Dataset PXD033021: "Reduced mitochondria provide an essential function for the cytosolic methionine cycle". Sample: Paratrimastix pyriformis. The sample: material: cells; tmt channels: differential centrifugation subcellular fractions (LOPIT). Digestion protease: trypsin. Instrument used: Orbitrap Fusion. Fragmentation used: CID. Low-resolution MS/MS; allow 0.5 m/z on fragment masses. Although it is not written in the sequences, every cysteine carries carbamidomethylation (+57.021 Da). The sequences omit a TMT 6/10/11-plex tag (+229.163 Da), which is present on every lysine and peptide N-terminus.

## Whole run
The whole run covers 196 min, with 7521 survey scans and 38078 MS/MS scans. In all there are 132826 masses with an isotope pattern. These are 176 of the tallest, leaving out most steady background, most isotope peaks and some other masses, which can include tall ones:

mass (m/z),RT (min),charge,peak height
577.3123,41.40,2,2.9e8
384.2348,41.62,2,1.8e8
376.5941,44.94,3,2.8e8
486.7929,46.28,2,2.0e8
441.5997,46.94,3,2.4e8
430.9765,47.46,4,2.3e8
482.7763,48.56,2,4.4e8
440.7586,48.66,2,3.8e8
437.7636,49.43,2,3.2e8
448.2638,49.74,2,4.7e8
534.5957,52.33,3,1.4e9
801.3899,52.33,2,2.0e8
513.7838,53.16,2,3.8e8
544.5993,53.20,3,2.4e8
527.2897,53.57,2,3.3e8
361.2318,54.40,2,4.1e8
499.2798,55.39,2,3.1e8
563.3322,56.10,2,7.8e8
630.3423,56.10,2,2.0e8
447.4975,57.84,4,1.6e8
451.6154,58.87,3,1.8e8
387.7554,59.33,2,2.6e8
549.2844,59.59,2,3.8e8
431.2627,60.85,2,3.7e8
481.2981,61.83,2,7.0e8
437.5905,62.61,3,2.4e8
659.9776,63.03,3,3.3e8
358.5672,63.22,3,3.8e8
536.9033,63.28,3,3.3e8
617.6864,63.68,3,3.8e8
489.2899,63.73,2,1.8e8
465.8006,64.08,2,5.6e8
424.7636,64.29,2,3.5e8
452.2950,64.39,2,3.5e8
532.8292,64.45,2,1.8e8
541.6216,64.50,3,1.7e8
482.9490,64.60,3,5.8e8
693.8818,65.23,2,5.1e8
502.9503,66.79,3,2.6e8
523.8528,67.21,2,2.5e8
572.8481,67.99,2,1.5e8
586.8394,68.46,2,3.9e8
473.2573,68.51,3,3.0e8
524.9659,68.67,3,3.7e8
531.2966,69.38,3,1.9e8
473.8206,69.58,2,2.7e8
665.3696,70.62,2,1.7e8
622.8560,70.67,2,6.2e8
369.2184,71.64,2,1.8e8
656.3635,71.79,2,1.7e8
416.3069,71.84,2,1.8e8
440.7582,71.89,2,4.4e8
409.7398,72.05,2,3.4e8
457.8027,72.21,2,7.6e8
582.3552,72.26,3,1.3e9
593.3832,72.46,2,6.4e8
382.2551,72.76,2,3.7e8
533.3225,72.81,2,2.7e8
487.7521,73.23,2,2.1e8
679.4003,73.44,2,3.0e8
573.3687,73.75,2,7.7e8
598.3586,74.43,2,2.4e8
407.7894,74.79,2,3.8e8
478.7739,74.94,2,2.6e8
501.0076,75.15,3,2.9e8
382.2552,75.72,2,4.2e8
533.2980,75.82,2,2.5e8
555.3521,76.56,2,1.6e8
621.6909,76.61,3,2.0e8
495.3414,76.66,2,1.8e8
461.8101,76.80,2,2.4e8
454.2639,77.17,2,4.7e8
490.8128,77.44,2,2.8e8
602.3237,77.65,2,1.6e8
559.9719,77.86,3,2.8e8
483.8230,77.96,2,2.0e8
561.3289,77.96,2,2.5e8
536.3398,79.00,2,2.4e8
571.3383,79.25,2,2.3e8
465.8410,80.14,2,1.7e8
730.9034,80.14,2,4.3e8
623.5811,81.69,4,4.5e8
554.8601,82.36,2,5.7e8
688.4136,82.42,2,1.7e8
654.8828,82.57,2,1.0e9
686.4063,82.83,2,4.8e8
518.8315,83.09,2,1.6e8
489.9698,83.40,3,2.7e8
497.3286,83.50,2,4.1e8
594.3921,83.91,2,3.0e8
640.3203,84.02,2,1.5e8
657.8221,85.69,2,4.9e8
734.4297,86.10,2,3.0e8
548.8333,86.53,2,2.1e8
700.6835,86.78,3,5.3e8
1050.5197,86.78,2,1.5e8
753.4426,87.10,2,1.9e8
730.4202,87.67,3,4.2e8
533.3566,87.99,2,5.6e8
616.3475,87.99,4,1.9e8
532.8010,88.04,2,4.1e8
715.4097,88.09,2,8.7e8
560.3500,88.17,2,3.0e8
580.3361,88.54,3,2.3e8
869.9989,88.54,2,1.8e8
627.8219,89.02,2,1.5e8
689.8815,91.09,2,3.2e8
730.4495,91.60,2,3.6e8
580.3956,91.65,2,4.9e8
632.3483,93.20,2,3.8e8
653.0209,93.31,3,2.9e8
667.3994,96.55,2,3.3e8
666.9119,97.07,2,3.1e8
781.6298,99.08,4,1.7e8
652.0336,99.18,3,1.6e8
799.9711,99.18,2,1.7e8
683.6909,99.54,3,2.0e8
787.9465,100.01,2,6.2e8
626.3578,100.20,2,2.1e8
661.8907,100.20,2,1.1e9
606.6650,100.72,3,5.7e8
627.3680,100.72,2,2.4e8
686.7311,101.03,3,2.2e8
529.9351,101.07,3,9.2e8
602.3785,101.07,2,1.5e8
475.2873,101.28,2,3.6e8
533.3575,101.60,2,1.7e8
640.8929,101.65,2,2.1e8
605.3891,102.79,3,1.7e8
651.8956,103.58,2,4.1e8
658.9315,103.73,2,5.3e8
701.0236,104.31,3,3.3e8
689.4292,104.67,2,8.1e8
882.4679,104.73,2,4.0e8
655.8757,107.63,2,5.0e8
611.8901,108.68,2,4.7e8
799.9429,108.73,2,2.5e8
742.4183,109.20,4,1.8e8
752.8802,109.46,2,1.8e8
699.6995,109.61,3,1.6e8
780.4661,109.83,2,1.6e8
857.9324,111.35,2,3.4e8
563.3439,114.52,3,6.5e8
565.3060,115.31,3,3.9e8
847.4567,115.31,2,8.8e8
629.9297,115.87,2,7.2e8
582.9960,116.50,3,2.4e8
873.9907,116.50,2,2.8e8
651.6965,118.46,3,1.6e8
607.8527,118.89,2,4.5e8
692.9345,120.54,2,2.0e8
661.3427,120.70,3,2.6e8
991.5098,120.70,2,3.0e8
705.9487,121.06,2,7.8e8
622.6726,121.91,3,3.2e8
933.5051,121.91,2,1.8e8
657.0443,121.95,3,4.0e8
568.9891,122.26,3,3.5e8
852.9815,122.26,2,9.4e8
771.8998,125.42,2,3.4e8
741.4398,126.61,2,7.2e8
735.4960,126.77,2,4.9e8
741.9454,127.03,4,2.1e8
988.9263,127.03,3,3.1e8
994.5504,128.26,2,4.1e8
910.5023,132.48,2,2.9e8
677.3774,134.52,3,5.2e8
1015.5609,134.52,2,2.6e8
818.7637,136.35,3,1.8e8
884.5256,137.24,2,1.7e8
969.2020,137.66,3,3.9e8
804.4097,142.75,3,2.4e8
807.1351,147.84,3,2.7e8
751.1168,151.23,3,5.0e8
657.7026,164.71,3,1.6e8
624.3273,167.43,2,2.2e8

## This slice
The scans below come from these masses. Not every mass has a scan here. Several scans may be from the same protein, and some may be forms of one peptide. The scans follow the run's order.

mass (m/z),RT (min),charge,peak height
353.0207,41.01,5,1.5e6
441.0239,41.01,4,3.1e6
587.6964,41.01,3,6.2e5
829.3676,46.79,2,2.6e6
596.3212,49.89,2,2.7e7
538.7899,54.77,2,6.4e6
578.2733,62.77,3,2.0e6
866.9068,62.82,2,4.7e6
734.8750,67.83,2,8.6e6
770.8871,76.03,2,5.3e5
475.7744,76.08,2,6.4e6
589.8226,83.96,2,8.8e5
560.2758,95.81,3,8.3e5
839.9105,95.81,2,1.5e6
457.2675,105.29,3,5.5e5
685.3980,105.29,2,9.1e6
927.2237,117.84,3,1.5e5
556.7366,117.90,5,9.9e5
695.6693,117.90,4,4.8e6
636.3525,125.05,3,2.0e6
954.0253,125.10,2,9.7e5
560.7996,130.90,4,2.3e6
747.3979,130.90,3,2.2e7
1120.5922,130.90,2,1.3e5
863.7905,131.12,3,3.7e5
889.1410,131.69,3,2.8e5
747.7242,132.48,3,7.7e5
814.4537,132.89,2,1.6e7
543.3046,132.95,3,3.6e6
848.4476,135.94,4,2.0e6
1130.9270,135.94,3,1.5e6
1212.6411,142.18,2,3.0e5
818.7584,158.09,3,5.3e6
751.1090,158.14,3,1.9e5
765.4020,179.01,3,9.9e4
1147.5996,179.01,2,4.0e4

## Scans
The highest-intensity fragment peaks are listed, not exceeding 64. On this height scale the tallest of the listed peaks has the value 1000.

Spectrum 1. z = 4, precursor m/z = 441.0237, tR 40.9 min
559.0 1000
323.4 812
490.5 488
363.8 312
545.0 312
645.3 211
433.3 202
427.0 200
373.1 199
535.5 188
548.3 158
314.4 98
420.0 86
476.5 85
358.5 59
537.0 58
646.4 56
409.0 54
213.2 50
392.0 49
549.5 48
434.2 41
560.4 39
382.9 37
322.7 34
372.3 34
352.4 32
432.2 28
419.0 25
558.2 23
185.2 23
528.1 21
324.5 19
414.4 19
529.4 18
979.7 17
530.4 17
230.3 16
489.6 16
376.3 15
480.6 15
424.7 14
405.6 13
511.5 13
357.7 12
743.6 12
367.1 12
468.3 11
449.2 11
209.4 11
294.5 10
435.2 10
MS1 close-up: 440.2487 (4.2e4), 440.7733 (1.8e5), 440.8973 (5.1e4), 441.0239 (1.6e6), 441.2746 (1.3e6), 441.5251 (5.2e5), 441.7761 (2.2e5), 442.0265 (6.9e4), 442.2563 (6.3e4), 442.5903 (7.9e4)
Best candidate: KGVHVHPDGK
Certainty: 0.99
From: Serine hydroxymethyltransferase (PAPYR_1430, M4QUY1)
Fragment annotation:
- 322.7: b2²⁺
- 372.3: b3²⁺
- 373.1: b6³⁺
- 382.9: y5-H2O²⁺
- 392.0: y5²⁺
- 433.3: y2
- 434.2: y2 isotope
- 490.5: b5²⁺
- 548.3: y3
- 549.5: y3 isotope
- 559.0: b6²⁺
- 645.3: y4
- 646.4: y4 isotope

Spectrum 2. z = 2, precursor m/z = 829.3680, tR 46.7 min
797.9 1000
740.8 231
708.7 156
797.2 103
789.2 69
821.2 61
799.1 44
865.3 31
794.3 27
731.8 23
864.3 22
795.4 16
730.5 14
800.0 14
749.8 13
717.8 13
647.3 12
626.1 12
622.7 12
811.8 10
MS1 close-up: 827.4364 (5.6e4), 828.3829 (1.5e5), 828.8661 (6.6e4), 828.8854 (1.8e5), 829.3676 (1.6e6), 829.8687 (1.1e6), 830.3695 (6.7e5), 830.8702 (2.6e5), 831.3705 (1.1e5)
Best candidate: RFNM[Oxidation]PGSSQGGDC
Certainty: 0.90
From: Serine hydroxymethyltransferase (PAPYR_1430, M4QUY1)
Fragment annotation:
- 740.8: b12²⁺
- 794.3: b4
- 795.4: b4 isotope
- 864.3: y9

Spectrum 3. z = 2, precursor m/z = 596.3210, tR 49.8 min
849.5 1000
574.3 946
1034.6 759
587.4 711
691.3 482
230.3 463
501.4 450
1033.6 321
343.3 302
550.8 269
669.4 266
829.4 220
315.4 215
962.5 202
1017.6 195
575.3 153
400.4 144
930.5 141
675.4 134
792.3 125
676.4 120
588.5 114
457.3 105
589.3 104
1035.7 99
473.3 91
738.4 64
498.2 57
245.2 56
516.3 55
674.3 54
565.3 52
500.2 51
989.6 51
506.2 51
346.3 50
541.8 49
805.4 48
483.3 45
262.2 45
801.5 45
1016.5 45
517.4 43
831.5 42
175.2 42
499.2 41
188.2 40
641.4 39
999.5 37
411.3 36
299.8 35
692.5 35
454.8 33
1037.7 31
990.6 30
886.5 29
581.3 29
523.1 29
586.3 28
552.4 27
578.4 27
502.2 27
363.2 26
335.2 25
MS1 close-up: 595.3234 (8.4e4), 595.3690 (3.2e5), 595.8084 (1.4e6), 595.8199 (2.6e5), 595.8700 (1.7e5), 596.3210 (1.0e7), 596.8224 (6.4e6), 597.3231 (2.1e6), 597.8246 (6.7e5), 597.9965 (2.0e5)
Best candidate: IGTPACTSR
Certainty: 0.99
From: Serine hydroxymethyltransferase (PAPYR_1430, M4QUY1)
Fragment annotation:
- 175.2: y1
- 245.2: y2-NH3
- 262.2: y2
- 315.4: a1
- 343.3: b1
- 363.2: y3
- 400.4: b2
- 473.3: a3
- 483.3: b3-H2O
- 501.4: b3
- 502.2: b3 isotope
- 506.2: y4-NH3
- 587.4: precursor-H2O²⁺
- 641.4: a5
- 669.4: b5
- 674.3: y6-NH3
- 691.3: y6
- 692.5: y6 isotope
- 792.3: y7
- 801.5: a6
- 829.4: b6
- 849.5: y8
- 930.5: b7
- 989.6: a8
- 999.5: b8-H2O
- 1017.6: b8

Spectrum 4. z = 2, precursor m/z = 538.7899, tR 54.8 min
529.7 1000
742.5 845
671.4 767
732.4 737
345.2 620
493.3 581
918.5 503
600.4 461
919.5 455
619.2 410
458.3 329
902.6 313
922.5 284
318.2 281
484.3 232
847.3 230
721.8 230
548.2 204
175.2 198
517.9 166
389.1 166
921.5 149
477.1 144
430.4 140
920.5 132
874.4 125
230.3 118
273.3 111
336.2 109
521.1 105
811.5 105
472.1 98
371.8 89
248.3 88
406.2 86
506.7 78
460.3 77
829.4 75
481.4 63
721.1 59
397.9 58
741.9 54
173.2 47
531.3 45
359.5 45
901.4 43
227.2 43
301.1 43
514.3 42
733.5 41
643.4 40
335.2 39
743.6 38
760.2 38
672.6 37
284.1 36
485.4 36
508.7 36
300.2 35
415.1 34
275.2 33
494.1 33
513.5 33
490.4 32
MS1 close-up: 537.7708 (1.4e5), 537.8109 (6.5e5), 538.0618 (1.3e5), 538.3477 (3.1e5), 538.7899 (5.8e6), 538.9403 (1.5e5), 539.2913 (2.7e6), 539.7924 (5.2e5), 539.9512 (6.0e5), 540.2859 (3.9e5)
Best candidate: DLAAAACR
Certainty: 0.99
From: PPM-type phosphatase domain-containing protein (PAPYR_430, A0ABQ8UVP2)
Fragment annotation:
- 175.2: y1
- 318.2: y2-NH3
- 335.2: y2
- 345.2: b1
- 389.1: y3-NH3
- 406.2: y3
- 430.4: a2
- 458.3: b2
- 460.3: y4-NH3
- 477.1: y4
- 529.7: precursor-H2O²⁺
- 531.3: y5-NH3
- 548.2: y5
- 600.4: b4
- 619.2: y6
- 671.4: b5
- 672.6: b5 isotope
- 732.4: y7
- 733.5: y7 isotope
- 742.5: b6
- 743.6: b6 isotope
- 902.6: b7

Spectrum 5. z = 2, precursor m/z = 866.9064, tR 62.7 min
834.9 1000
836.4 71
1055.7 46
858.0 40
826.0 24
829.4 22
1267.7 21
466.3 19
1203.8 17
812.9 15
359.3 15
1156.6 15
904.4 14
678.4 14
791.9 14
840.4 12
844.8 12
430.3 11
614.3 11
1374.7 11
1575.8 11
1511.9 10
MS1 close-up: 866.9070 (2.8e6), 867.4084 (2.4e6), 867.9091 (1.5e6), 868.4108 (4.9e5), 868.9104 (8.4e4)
Best candidate: EAM[Oxidation]TPEYAEYQR
Certainty: 0.90
From: Serine hydroxymethyltransferase (PAPYR_1430, M4QUY1)
Fragment annotation:
- 359.3: b1
- 466.3: y3
- 678.4: b4
- 829.4: y6
- 858.0: precursor-H2O²⁺
- 904.4: b6
- 1055.7: y8
- 1267.7: b9

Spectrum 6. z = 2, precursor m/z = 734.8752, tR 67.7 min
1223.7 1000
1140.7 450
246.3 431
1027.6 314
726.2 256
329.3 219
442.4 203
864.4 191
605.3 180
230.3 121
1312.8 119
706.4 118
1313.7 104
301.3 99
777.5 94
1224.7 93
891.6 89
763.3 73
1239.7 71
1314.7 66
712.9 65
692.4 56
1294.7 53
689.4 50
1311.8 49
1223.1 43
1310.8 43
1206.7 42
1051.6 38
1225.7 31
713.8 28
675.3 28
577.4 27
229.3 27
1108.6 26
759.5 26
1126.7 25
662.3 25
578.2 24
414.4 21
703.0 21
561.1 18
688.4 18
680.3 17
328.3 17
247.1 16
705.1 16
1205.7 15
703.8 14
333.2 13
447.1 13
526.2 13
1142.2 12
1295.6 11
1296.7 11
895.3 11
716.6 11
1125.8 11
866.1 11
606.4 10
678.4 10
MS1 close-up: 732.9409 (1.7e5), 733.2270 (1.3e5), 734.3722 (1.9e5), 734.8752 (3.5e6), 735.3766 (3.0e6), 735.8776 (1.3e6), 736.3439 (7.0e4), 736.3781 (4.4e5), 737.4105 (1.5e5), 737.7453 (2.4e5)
Best candidate: VLYTANCGDAR
Certainty: 0.99
From: PPM-type phosphatase domain-containing protein (PAPYR_430, A0ABQ8UVP2)
Fragment annotation:
- 229.3: y2-NH3
- 246.3: y2
- 301.3: a1
- 329.3: b1
- 414.4: a2
- 442.4: b2
- 577.4: a3
- 605.3: b3
- 606.4: b3 isotope
- 675.3: y6-NH3
- 692.4: y6
- 706.4: b4
- 726.2: precursor-H2O²⁺
- 759.5: b5-H2O
- 763.3: y7
- 777.5: b5
- 864.4: y8
- 891.6: b6
- 1027.6: y9
- 1051.6: b7
- 1108.6: b8
- 1140.7: y10
- 1206.7: b9-NH3
- 1223.7: b9
- 1224.7: b9 isotope
- 1294.7: b10
- 1295.6: b10 isotope

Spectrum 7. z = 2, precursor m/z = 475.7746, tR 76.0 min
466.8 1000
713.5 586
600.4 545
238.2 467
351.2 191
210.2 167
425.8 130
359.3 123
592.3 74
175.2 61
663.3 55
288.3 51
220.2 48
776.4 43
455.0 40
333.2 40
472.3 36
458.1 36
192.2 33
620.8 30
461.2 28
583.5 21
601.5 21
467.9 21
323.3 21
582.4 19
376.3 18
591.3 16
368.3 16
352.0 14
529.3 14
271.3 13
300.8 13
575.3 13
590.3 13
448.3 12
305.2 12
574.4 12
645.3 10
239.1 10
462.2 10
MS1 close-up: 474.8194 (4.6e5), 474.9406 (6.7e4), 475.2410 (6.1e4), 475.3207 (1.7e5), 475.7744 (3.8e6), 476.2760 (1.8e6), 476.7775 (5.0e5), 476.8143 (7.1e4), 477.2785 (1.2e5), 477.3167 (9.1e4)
Best candidate: no confident match

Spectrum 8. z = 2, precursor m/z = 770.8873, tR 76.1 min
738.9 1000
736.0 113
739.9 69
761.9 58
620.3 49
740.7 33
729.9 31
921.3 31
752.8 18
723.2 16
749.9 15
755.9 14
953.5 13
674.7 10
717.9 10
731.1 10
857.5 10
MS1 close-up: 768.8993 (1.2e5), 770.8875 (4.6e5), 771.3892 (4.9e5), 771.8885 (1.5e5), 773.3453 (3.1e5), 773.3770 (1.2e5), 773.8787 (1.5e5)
Best candidate: GSMDNISSM[Oxidation]VVR
Certainty: 0.60
Other candidates: something else (0.40)
From: PPM-type phosphatase domain-containing protein (PAPYR_430, A0ABQ8UVP2), if the peptide is right
Fragment annotation:
- 620.3: b4
- 761.9: precursor-H2O²⁺
- 921.3: y8

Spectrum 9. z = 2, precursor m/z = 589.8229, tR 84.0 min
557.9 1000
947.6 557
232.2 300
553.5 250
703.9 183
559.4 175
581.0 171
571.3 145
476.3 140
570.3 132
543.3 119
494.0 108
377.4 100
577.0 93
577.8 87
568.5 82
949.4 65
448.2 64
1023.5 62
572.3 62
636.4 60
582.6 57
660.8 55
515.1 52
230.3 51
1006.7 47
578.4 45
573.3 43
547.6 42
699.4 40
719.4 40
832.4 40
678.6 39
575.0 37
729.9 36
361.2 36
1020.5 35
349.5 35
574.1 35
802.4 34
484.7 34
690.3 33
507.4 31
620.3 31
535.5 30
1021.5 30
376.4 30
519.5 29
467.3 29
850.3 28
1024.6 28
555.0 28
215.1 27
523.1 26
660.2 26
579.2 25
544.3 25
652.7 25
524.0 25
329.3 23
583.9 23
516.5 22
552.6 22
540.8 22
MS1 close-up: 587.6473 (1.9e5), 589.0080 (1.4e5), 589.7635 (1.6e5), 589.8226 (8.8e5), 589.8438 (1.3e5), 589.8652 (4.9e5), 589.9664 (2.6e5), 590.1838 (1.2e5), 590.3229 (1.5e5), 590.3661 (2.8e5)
Best candidate: FVDQLDGR
Certainty: 0.45
Other candidates: something else (0.55)
From: Endonuclease 4 (PAPYR_2607, A0ABQ8UPP8), if the peptide is right
Fragment annotation:
- 232.2: y2
- 329.3: y3-H2O
- 377.4: b1
- 476.3: b2
- 570.3: y5-H2O
- 571.3: y5-NH3
- 572.3: y5-NH3 isotope
- 581.0: precursor-H2O²⁺
- 719.4: b4
- 802.4: y7
- 832.4: b5
- 947.6: b6

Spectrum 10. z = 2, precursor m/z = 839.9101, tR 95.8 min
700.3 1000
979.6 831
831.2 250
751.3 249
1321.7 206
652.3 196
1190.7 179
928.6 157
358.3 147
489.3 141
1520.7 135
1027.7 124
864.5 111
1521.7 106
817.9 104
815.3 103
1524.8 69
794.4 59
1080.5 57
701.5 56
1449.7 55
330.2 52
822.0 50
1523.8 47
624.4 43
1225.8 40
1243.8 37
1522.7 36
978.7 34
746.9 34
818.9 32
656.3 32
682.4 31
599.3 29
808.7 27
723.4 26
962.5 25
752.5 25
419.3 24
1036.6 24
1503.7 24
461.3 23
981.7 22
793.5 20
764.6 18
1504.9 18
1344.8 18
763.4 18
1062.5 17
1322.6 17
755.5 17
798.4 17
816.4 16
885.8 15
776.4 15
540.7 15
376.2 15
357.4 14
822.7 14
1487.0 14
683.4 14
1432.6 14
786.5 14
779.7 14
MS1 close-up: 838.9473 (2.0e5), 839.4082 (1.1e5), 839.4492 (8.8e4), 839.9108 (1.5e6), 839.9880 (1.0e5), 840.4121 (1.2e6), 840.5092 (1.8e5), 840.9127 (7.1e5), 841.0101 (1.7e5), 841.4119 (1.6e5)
Best candidate: QMYVIDTYTCR
Certainty: 0.99
From: ceramide glucosyltransferase (PAPYR_4873, A0ABQ8UJB9)
Fragment annotation:
- 330.2: a1
- 358.3: b1
- 419.3: y3-NH3
- 461.3: a2
- 489.3: b2
- 599.3: y4
- 624.4: a3
- 652.3: b3
- 682.4: y5-H2O
- 700.3: y5
- 723.4: a4
- 751.3: b4
- 752.5: b4 isotope
- 815.3: y6
- 816.4: y6 isotope
- 831.2: precursor-H2O²⁺
- 864.5: b5
- 928.6: y7
- 962.5: b6-NH3
- 979.6: b6
- 1027.7: y8
- 1080.5: b7
- 1190.7: y9
- 1225.8: b8-H2O
- 1243.8: b8
- 1321.7: y10
- 1322.6: y10 isotope

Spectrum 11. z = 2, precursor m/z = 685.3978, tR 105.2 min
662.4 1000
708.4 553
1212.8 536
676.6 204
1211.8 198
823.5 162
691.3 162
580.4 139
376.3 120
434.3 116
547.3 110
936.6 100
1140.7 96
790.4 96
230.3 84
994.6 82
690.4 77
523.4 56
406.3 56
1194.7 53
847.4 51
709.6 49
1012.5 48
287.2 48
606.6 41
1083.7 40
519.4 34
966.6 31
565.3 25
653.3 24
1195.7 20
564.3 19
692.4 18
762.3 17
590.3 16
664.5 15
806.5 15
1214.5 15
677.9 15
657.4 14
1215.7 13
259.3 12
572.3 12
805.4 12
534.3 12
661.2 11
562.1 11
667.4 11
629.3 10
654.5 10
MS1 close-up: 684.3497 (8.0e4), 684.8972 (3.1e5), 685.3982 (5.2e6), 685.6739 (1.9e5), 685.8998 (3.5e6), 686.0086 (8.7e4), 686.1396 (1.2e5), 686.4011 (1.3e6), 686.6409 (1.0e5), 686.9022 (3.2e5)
Best candidate: GFLDQGFK
Certainty: 0.99
From: Serine hydroxymethyltransferase (PAPYR_1430, M4QUY1)
Fragment annotation:
- 259.3: a1
- 287.2: b1
- 376.3: y1
- 406.3: a2
- 434.3: b2
- 519.4: a3
- 523.4: y2
- 547.3: b3
- 580.4: y3
- 662.4: b4
- 676.6: precursor-H2O²⁺
- 690.4: y4-H2O
- 708.4: y4
- 709.6: y4 isotope
- 790.4: b5
- 823.5: y5
- 847.4: b6
- 936.6: y6
- 966.6: a7
- 994.6: b7
- 1083.7: y7

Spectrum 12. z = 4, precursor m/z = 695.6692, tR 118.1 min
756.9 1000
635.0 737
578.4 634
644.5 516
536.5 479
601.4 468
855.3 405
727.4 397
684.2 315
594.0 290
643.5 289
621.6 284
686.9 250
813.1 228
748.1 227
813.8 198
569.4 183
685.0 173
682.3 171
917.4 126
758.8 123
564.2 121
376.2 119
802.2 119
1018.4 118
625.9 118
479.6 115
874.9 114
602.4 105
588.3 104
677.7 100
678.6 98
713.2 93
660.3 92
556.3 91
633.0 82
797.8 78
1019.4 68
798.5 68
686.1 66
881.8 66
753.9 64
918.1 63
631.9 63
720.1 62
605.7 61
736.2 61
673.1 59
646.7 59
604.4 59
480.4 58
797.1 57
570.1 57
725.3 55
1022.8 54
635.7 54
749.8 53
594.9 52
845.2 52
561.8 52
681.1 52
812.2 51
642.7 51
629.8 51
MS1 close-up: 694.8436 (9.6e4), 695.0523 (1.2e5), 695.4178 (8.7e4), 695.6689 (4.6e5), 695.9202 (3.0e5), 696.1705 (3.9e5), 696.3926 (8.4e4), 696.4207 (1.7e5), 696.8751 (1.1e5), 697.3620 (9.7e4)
Best candidate: LVSDGTDTHLILVDLKPQK
Certainty: 0.99
From: Serine hydroxymethyltransferase (PAPYR_1430, M4QUY1)
Fragment annotation:
- 376.2: y1
- 536.5: y5²⁺ or y10-H2O³⁺
- 569.4: b9-H2O²⁺
- 578.4: b9²⁺
- 588.3: y11³⁺
- 594.0: y6²⁺
- 601.4: y3
- 602.4: y3 isotope
- 625.9: b10-H2O²⁺
- 635.0: b10²⁺
- 643.5: y7²⁺
- 644.5: b4
- 660.3: y13³⁺
- 682.3: b11-H2O²⁺
- 727.4: b16³⁺
- 756.9: y9²⁺
- 802.2: b6 or b18³⁺
- 813.1: y10²⁺
- 855.3: b14²⁺
- 881.8: y11²⁺
- 917.4: b7
- 1018.4: b8
- 1019.4: b8 isotope

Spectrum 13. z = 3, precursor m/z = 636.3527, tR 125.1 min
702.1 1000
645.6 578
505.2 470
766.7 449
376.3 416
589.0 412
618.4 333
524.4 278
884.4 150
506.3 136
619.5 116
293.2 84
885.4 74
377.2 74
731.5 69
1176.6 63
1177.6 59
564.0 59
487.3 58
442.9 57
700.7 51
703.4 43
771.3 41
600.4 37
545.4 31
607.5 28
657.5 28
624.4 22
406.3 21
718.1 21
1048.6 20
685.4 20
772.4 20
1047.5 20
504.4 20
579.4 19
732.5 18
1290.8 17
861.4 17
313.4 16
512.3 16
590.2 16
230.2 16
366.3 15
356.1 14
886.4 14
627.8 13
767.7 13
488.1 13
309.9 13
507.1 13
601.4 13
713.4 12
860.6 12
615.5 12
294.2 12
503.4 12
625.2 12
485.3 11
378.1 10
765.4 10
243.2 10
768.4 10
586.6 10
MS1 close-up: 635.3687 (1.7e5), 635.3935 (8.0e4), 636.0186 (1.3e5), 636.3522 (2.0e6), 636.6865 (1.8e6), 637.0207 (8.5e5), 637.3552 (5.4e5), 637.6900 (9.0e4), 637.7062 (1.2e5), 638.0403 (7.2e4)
Best candidate: EADPELYEIIEK
Certainty: 0.99
From: Serine hydroxymethyltransferase (PAPYR_1430, M4QUY1)
Fragment annotation:
- 376.3: y1
- 377.2: y1 isotope
- 442.9: b6²⁺
- 487.3: y2-H2O
- 488.1: y2-H2O isotope
- 505.2: y2
- 506.3: y2 isotope
- 524.4: b7²⁺
- 545.4: b3
- 589.0: b8²⁺
- 600.4: y3-H2O
- 601.4: y3-H2O isotope
- 618.4: y3
- 619.5: y3 isotope
- 645.6: b9²⁺
- 702.1: b10²⁺
- 731.5: y4
- 732.5: y4 isotope
- 766.7: b11²⁺
- 771.3: b5
- 772.4: b5 isotope
- 884.4: b6
- 885.4: b6 isotope
- 1176.6: b8

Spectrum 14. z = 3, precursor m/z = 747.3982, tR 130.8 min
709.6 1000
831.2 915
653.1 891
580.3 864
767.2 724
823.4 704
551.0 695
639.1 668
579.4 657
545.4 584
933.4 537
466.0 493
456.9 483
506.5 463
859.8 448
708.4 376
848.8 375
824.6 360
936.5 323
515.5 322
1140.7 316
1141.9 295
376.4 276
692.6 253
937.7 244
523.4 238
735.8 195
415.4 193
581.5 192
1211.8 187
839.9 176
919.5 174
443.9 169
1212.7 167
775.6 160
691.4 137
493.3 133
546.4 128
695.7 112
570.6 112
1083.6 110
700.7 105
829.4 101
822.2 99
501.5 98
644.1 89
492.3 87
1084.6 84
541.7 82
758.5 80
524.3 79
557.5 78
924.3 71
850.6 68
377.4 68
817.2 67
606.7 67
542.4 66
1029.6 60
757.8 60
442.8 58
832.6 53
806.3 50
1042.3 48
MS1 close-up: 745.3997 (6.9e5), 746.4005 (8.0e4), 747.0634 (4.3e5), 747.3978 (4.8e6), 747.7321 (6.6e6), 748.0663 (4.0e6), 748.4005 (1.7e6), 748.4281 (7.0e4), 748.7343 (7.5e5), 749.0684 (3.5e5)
Against scan 11, the neutral mass is about 870.39 Da heavier. Recurring here: that scan's y1, y2, y3, y4, y5, y6 and y7.
Best candidate: EADFHTVAGFLDQGFK
Certainty: 0.99
From: Serine hydroxymethyltransferase (PAPYR_1430, M4QUY1)
Fragment annotation:
- 376.4: y1
- 377.4: y1 isotope
- 415.4: b5²⁺
- 466.0: b6²⁺
- 515.5: b7²⁺
- 523.4: y2
- 524.3: y2 isotope
- 545.4: b3
- 546.4: b3 isotope
- 551.0: b8²⁺
- 579.4: b9²⁺
- 580.3: y3
- 581.5: y3 isotope
- 606.7: y9²⁺
- 644.1: b10-H2O²⁺
- 653.1: b10²⁺
- 691.4: y4-NH3
- 692.6: b4
- 708.4: y4
- 709.6: b11²⁺
- 767.2: b12²⁺
- 806.3: y5-NH3
- 822.2: b13-H2O²⁺
- 823.4: y5
- 824.6: y5 isotope
- 829.4: b5
- 831.2: b13²⁺
- 848.8: y13²⁺
- 850.6: b14-H2O²⁺
- 859.8: b14²⁺
- 919.5: y6-NH3
- 933.4: b15²⁺
- 936.5: y6
- 937.7: y6 isotope
- 1029.6: b7
- 1083.6: y7
- 1084.6: y7 isotope
- 1140.7: y8
- 1211.8: y9
- 1212.7: y9 isotope

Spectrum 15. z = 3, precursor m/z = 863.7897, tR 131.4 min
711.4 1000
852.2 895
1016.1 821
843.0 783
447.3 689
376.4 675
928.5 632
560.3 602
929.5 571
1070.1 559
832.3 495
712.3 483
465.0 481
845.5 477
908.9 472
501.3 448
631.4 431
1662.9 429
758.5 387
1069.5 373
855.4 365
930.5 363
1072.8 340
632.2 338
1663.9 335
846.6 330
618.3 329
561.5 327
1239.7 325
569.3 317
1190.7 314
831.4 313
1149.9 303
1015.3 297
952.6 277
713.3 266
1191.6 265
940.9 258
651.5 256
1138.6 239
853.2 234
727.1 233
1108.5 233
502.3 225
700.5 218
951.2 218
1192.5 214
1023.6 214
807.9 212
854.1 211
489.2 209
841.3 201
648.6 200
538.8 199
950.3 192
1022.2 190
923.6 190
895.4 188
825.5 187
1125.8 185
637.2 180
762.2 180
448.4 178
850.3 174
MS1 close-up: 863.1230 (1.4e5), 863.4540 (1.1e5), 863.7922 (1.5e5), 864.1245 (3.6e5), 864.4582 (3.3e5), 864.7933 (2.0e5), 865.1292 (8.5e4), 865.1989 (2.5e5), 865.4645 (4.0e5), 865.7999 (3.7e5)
Best candidate: EAAPLPDVDYVDM[Oxidation]PAEALAK
Certainty: 0.99
From: Nucleolar protein 16 (PAPYR_10431, A0ABQ8U613)
Fragment annotation:
- 376.4: y1
- 447.3: y2
- 448.4: y2 isotope
- 465.0: y7²⁺
- 501.3: b3
- 560.3: y3
- 631.4: y4
- 700.5: b11²⁺
- 711.4: b5
- 712.3: b5 isotope
- 727.1: y11²⁺
- 831.4: y6 or b13²⁺
- 895.4: a7
- 928.5: y7
- 1015.3: b17²⁺
- 1190.7: y9
- 1191.6: y9 isotope

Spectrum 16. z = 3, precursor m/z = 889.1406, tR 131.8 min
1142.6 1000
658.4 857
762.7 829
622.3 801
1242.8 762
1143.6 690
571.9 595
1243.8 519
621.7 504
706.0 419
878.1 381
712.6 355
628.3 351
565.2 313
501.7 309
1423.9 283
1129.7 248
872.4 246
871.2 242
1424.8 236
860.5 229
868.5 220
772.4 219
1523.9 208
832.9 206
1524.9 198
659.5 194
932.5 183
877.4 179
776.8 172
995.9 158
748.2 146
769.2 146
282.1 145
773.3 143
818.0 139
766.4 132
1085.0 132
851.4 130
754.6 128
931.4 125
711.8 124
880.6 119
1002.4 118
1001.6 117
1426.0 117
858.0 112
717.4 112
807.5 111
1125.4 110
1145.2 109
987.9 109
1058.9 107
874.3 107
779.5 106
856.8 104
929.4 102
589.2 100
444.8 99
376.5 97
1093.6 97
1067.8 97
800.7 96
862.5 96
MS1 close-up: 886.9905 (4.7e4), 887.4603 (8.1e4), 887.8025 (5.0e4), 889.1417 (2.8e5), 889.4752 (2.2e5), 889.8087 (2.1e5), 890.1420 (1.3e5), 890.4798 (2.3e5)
Best candidate: ATPEPYLQLPALPATTNPPSDSR
Certainty: 0.90
From: Condensation domain-containing protein (PAPYR_10564, A0ABQ8U5N1)
Fragment annotation:
- 571.9: y11²⁺
- 628.3: b4 or y12²⁺
- 658.4: y6
- 659.5: y6 isotope
- 706.0: b11²⁺
- 712.6: y14²⁺
- 762.7: b12²⁺
- 769.2: y15²⁺
- 772.4: y7
- 832.9: y16²⁺
- 860.5: a6
- 880.6: y17-H2O²⁺
- 1001.6: b7
- 1129.7: b8
- 1142.6: y11
- 1143.6: y11 isotope
- 1145.2: b20²⁺
- 1242.8: b9
- 1243.8: b9 isotope
- 1423.9: y14
- 1424.8: y14 isotope
- 1523.9: b12
- 1524.9: b12 isotope

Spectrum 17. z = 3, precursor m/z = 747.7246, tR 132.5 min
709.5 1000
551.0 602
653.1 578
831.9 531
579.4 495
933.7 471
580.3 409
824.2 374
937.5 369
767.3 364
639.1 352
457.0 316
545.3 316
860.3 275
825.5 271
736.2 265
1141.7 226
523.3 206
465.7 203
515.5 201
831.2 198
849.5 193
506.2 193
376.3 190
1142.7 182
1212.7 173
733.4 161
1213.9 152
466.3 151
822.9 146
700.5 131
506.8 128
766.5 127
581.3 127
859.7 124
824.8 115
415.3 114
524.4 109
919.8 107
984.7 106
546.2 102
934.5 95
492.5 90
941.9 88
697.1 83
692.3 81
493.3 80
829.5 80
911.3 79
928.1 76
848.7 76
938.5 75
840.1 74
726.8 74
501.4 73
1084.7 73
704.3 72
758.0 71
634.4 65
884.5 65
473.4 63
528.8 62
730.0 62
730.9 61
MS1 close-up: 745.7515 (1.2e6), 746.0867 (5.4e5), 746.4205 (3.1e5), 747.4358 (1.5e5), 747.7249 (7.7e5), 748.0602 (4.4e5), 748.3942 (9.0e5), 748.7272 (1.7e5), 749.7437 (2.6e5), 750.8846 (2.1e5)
Against scan 14, the neutral mass is about 0.98 Da heavier. The peaks in common include that scan's b7²⁺, b8²⁺, b9²⁺, b10²⁺, b12²⁺, b15²⁺, y1 and y2.
Best candidate: EADFHTVAGFLDQ[Deamidated]GFK
Certainty: 0.98
From: Serine hydroxymethyltransferase (PAPYR_1430, M4QUY1)
Fragment annotation:
- 376.3: y1
- 415.3: b5²⁺
- 465.7: b6²⁺
- 515.5: b7²⁺
- 523.3: y2
- 545.3: b3
- 546.2: b3 isotope
- 551.0: b8²⁺
- 579.4: b9²⁺
- 653.1: b10²⁺
- 692.3: b4
- 700.5: b11-H2O²⁺
- 709.5: y4 or b11²⁺
- 758.0: b12-H2O²⁺
- 767.3: b12²⁺
- 824.2: y5
- 829.5: b5
- 840.1: y13-H2O²⁺
- 860.3: b14²⁺
- 933.7: b15²⁺
- 937.5: y6
- 938.5: y6 isotope
- 941.9: y15²⁺
- 1084.7: y7
- 1141.7: y8
- 1142.7: y8 isotope
- 1212.7: y9
- 1213.9: y9 isotope

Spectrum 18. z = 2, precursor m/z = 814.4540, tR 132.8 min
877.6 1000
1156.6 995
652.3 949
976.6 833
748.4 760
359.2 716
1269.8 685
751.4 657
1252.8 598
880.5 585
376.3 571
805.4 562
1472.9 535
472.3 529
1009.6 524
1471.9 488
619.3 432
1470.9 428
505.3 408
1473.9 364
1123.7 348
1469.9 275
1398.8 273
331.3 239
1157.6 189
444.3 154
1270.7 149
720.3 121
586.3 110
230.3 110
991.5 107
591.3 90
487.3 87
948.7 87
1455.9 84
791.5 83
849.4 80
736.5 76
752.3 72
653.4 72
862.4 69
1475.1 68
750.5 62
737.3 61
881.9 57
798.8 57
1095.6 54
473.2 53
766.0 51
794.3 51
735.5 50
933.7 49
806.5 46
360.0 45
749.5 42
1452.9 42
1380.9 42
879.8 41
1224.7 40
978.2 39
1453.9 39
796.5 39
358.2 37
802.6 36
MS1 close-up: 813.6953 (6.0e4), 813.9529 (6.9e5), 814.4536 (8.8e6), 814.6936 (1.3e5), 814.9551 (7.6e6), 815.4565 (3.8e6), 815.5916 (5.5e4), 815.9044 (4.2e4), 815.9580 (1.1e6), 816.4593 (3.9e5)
Best candidate: EIFEEVFEK
Certainty: 0.99
From: PPM-type phosphatase domain-containing protein (PAPYR_430, A0ABQ8UVP2)
Fragment annotation:
- 331.3: a1
- 358.2: y1-H2O
- 359.2: b1
- 376.3: y1
- 444.3: a2
- 472.3: b2
- 473.2: b2 isotope
- 487.3: y2-H2O
- 505.3: y2
- 591.3: a3
- 619.3: b3
- 652.3: y3
- 653.4: y3 isotope
- 720.3: a4
- 748.4: b4
- 749.5: b4 isotope
- 751.4: y4
- 752.3: y4 isotope
- 805.4: precursor-H2O²⁺
- 849.4: a5
- 862.4: y5-H2O
- 877.6: b5
- 880.5: y5
- 976.6: b6
- 991.5: y6-H2O
- 1009.6: y6
- 1095.6: a7
- 1123.7: b7
- 1156.6: y7
- 1157.6: y7 isotope
- 1224.7: a8
- 1252.8: b8
- 1269.8: y8
- 1270.7: y8 isotope

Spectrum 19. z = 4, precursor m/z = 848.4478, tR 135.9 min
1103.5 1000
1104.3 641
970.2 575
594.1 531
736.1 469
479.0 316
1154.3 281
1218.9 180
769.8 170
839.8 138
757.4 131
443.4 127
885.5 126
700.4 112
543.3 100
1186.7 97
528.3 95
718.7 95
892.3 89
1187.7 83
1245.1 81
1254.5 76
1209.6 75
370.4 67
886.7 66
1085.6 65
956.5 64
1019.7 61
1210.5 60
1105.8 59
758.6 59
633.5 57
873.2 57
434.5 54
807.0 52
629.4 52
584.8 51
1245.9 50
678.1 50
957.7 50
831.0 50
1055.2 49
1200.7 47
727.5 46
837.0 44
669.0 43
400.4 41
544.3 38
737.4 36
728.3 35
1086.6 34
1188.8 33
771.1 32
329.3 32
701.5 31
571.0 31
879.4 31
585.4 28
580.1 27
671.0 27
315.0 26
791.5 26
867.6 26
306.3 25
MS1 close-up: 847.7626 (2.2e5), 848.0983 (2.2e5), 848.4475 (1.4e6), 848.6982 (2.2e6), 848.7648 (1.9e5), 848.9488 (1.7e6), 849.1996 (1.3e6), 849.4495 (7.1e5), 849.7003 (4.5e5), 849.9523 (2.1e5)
Best candidate: VAQTQQAETPAVPLNLHSFQWDPDLTVR
Certainty: 0.90
From: Nucleolar protein 16 (PAPYR_10431, A0ABQ8U613)
Fragment annotation:
- 329.3: b1
- 400.4: b2
- 443.4: b6²⁺
- 479.0: b7²⁺
- 528.3: b3
- 543.3: b8²⁺
- 594.1: b9²⁺
- 629.4: b4
- 700.4: y6
- 701.5: y6 isotope
- 736.1: y19³⁺
- 757.4: b5
- 769.8: y20³⁺
- 867.6: b6-H2O
- 885.5: b6
- 956.5: b7
- 1085.6: b8
- 1086.6: b8 isotope
- 1103.5: y19²⁺
- 1186.7: b9 or b20-H2O²⁺
- 1245.1: y22-NH3²⁺ or y22-H2O²⁺

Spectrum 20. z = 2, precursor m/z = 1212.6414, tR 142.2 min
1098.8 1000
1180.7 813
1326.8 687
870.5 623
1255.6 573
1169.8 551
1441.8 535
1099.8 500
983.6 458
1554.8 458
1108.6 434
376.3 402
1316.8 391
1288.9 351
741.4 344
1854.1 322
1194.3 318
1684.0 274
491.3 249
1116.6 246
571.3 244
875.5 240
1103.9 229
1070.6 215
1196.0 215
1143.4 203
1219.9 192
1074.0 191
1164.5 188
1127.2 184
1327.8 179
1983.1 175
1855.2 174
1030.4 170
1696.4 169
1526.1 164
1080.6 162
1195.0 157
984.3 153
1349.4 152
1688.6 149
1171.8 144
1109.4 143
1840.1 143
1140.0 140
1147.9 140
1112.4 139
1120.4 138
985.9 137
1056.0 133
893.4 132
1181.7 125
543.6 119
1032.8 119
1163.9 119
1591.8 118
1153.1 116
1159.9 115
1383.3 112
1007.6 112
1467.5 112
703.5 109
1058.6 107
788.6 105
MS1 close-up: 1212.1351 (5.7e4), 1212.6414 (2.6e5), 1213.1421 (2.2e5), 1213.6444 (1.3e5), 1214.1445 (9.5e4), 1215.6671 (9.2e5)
Best candidate: unassigned

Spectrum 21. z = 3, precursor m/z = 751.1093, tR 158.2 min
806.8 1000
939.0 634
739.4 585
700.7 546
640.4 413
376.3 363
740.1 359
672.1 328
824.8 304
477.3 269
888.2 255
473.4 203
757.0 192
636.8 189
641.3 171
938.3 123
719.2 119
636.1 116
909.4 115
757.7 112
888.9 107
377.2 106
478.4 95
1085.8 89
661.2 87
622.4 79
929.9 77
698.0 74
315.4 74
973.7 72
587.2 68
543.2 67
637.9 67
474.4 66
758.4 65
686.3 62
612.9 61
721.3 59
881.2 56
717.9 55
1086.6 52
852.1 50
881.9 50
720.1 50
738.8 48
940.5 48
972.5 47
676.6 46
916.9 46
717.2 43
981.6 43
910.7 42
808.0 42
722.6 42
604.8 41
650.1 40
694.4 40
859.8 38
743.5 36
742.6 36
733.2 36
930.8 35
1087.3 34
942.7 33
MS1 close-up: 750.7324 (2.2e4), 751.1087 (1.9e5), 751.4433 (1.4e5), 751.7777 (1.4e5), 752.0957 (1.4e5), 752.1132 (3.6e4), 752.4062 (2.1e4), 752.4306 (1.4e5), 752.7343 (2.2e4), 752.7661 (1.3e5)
Best candidate: SVLTNDIIWAGIVYTK
Certainty: 0.99
From: ceramide glucosyltransferase (PAPYR_4873, A0ABQ8UJB9)
Fragment annotation:
- 376.3: y1
- 377.2: y1 isotope
- 477.3: y2
- 478.4: y2 isotope
- 622.4: y3-H2O
- 636.8: b9²⁺
- 640.4: y3
- 641.3: y3 isotope
- 672.1: b10²⁺
- 700.7: b11²⁺
- 739.4: y4
- 757.0: b12²⁺
- 806.8: b13²⁺
- 888.2: b14²⁺
- 939.0: b15²⁺
- 972.5: b7
- 1085.8: b8
- 1086.6: b8 isotope

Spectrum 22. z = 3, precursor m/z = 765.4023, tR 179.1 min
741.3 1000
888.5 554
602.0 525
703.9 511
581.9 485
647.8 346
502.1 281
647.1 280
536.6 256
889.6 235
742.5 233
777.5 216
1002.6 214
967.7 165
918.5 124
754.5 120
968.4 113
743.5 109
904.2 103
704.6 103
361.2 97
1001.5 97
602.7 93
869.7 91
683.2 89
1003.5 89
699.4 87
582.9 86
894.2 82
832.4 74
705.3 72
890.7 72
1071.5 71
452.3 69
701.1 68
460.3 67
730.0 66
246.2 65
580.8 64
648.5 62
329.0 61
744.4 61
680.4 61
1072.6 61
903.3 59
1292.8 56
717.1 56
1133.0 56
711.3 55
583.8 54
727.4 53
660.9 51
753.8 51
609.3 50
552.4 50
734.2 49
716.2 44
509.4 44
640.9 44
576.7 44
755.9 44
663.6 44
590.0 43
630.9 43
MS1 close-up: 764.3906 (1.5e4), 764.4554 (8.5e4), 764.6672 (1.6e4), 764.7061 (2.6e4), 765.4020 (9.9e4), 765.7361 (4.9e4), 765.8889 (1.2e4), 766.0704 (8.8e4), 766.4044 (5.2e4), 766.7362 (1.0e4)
Best candidate: INPYDAVCMLFPIAVDAR
Certainty: 0.99
From: Condensation domain-containing protein (PAPYR_10564, A0ABQ8U5N1)
Fragment annotation:
- 246.2: y2
- 361.2: y3
- 460.3: y4
- 581.9: b8²⁺
- 647.1: y11²⁺
- 699.4: b4-H2O
- 703.9: b10²⁺
- 741.3: y7
- 742.5: y7 isotope
- 777.5: b11²⁺
- 832.4: b5
- 888.5: y8
- 889.6: y8 isotope
- 903.3: b6
- 967.7: b15²⁺
- 1001.5: y9
- 1002.6: b7
- 1003.5: b7 isotope

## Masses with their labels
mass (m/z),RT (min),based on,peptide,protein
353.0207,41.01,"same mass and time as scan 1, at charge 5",KGVHVHPDGK,Serine hydroxymethyltransferase (M4QUY1)
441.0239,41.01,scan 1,KGVHVHPDGK,Serine hydroxymethyltransferase (M4QUY1)
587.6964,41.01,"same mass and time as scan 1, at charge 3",KGVHVHPDGK,Serine hydroxymethyltransferase (M4QUY1)
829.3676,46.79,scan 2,RFNM[Oxidation]PGSSQGGDC,Serine hydroxymethyltransferase (M4QUY1)
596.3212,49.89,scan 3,IGTPACTSR,Serine hydroxymethyltransferase (M4QUY1)
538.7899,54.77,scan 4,DLAAAACR,PPM-type phosphatase domain-containing protein (A0ABQ8UVP2)
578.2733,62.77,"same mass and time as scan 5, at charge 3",EAM[Oxidation]TPEYAEYQR,Serine hydroxymethyltransferase (M4QUY1)
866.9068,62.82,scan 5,EAM[Oxidation]TPEYAEYQR,Serine hydroxymethyltransferase (M4QUY1)
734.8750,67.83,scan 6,VLYTANCGDAR,PPM-type phosphatase domain-containing protein (A0ABQ8UVP2)
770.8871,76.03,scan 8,GSMDNISSM[Oxidation]VVR (uncertain),"PPM-type phosphatase domain-containing protein (A0ABQ8UVP2), if the peptide is right"
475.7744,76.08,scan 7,not assigned,-
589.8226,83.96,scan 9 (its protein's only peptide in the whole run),FVDQLDGR (only a guess),"Endonuclease 4 (A0ABQ8UPP8), if the peptide is right (rests on one peptide)"
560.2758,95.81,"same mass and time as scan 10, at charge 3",QMYVIDTYTCR,ceramide glucosyltransferase (A0ABQ8UJB9)
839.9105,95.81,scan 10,QMYVIDTYTCR,ceramide glucosyltransferase (A0ABQ8UJB9)
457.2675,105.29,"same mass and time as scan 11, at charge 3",GFLDQGFK,Serine hydroxymethyltransferase (M4QUY1)
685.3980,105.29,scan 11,GFLDQGFK,Serine hydroxymethyltransferase (M4QUY1)
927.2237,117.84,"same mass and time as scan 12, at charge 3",LVSDGTDTHLILVDLKPQK,Serine hydroxymethyltransferase (M4QUY1)
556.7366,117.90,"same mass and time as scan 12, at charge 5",LVSDGTDTHLILVDLKPQK,Serine hydroxymethyltransferase (M4QUY1)
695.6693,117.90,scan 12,LVSDGTDTHLILVDLKPQK,Serine hydroxymethyltransferase (M4QUY1)
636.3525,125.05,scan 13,EADPELYEIIEK,Serine hydroxymethyltransferase (M4QUY1)
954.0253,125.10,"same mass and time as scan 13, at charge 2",EADPELYEIIEK,Serine hydroxymethyltransferase (M4QUY1)
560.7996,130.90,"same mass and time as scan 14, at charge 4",EADFHTVAGFLDQGFK,Serine hydroxymethyltransferase (M4QUY1)
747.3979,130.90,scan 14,EADFHTVAGFLDQGFK,Serine hydroxymethyltransferase (M4QUY1)
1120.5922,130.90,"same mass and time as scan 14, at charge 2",EADFHTVAGFLDQGFK,Serine hydroxymethyltransferase (M4QUY1)
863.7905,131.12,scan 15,EAAPLPDVDYVDM[Oxidation]PAEALAK,Nucleolar protein 16 (A0ABQ8U613)
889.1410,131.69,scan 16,ATPEPYLQLPALPATTNPPSDSR,Condensation domain-containing protein (A0ABQ8U5N1)
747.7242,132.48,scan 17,EADFHTVAGFLDQ[Deamidated]GFK,Serine hydroxymethyltransferase (M4QUY1)
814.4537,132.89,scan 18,EIFEEVFEK,PPM-type phosphatase domain-containing protein (A0ABQ8UVP2)
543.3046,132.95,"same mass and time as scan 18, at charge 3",EIFEEVFEK,PPM-type phosphatase domain-containing protein (A0ABQ8UVP2)
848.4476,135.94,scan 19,VAQTQQAETPAVPLNLHSFQWDPDLTVR,Nucleolar protein 16 (A0ABQ8U613)
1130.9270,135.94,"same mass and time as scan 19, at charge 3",VAQTQQAETPAVPLNLHSFQWDPDLTVR,Nucleolar protein 16 (A0ABQ8U613)
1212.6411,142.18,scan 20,not assigned,-
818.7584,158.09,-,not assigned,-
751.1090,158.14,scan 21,SVLTNDIIWAGIVYTK,ceramide glucosyltransferase (A0ABQ8UJB9)
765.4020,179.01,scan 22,INPYDAVCMLFPIAVDAR,Condensation domain-containing protein (A0ABQ8U5N1)
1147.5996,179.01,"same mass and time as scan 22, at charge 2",INPYDAVCMLFPIAVDAR,Condensation domain-containing protein (A0ABQ8U5N1)

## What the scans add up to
- Scans 1, 2, 3, 5, 11, 12, 13, 14 and 17: 8 peptides of Serine hydroxymethyltransferase (PAPYR_1430, M4QUY1). These scans cover residues 26-37, 269-278, 316-327, 347-365, 401-409, 413-428 and 465-477 of its 477 residues.
- Scans 4, 6 and 18: 3 peptides of PPM-type phosphatase domain-containing protein (PAPYR_430, A0ABQ8UVP2). These scans cover residues 170-177, 592-600 and 630-640 of its 774 residues. Scan 8 may belong here too.
- Scans 10 and 21: 2 peptides of ceramide glucosyltransferase (PAPYR_4873, A0ABQ8UJB9). These scans cover residues 203-213 and 326-341 of its 491 residues.
- Scans 15 and 19: 2 peptides of Nucleolar protein 16 (PAPYR_10431, A0ABQ8U613). These scans cover residues 29-56 and 99-118 of its 334 residues.
- Scans 16 and 22: 2 peptides of Condensation domain-containing protein (PAPYR_10564, A0ABQ8U5N1). These scans cover residues 4-21 and 175-197 of its 457 residues.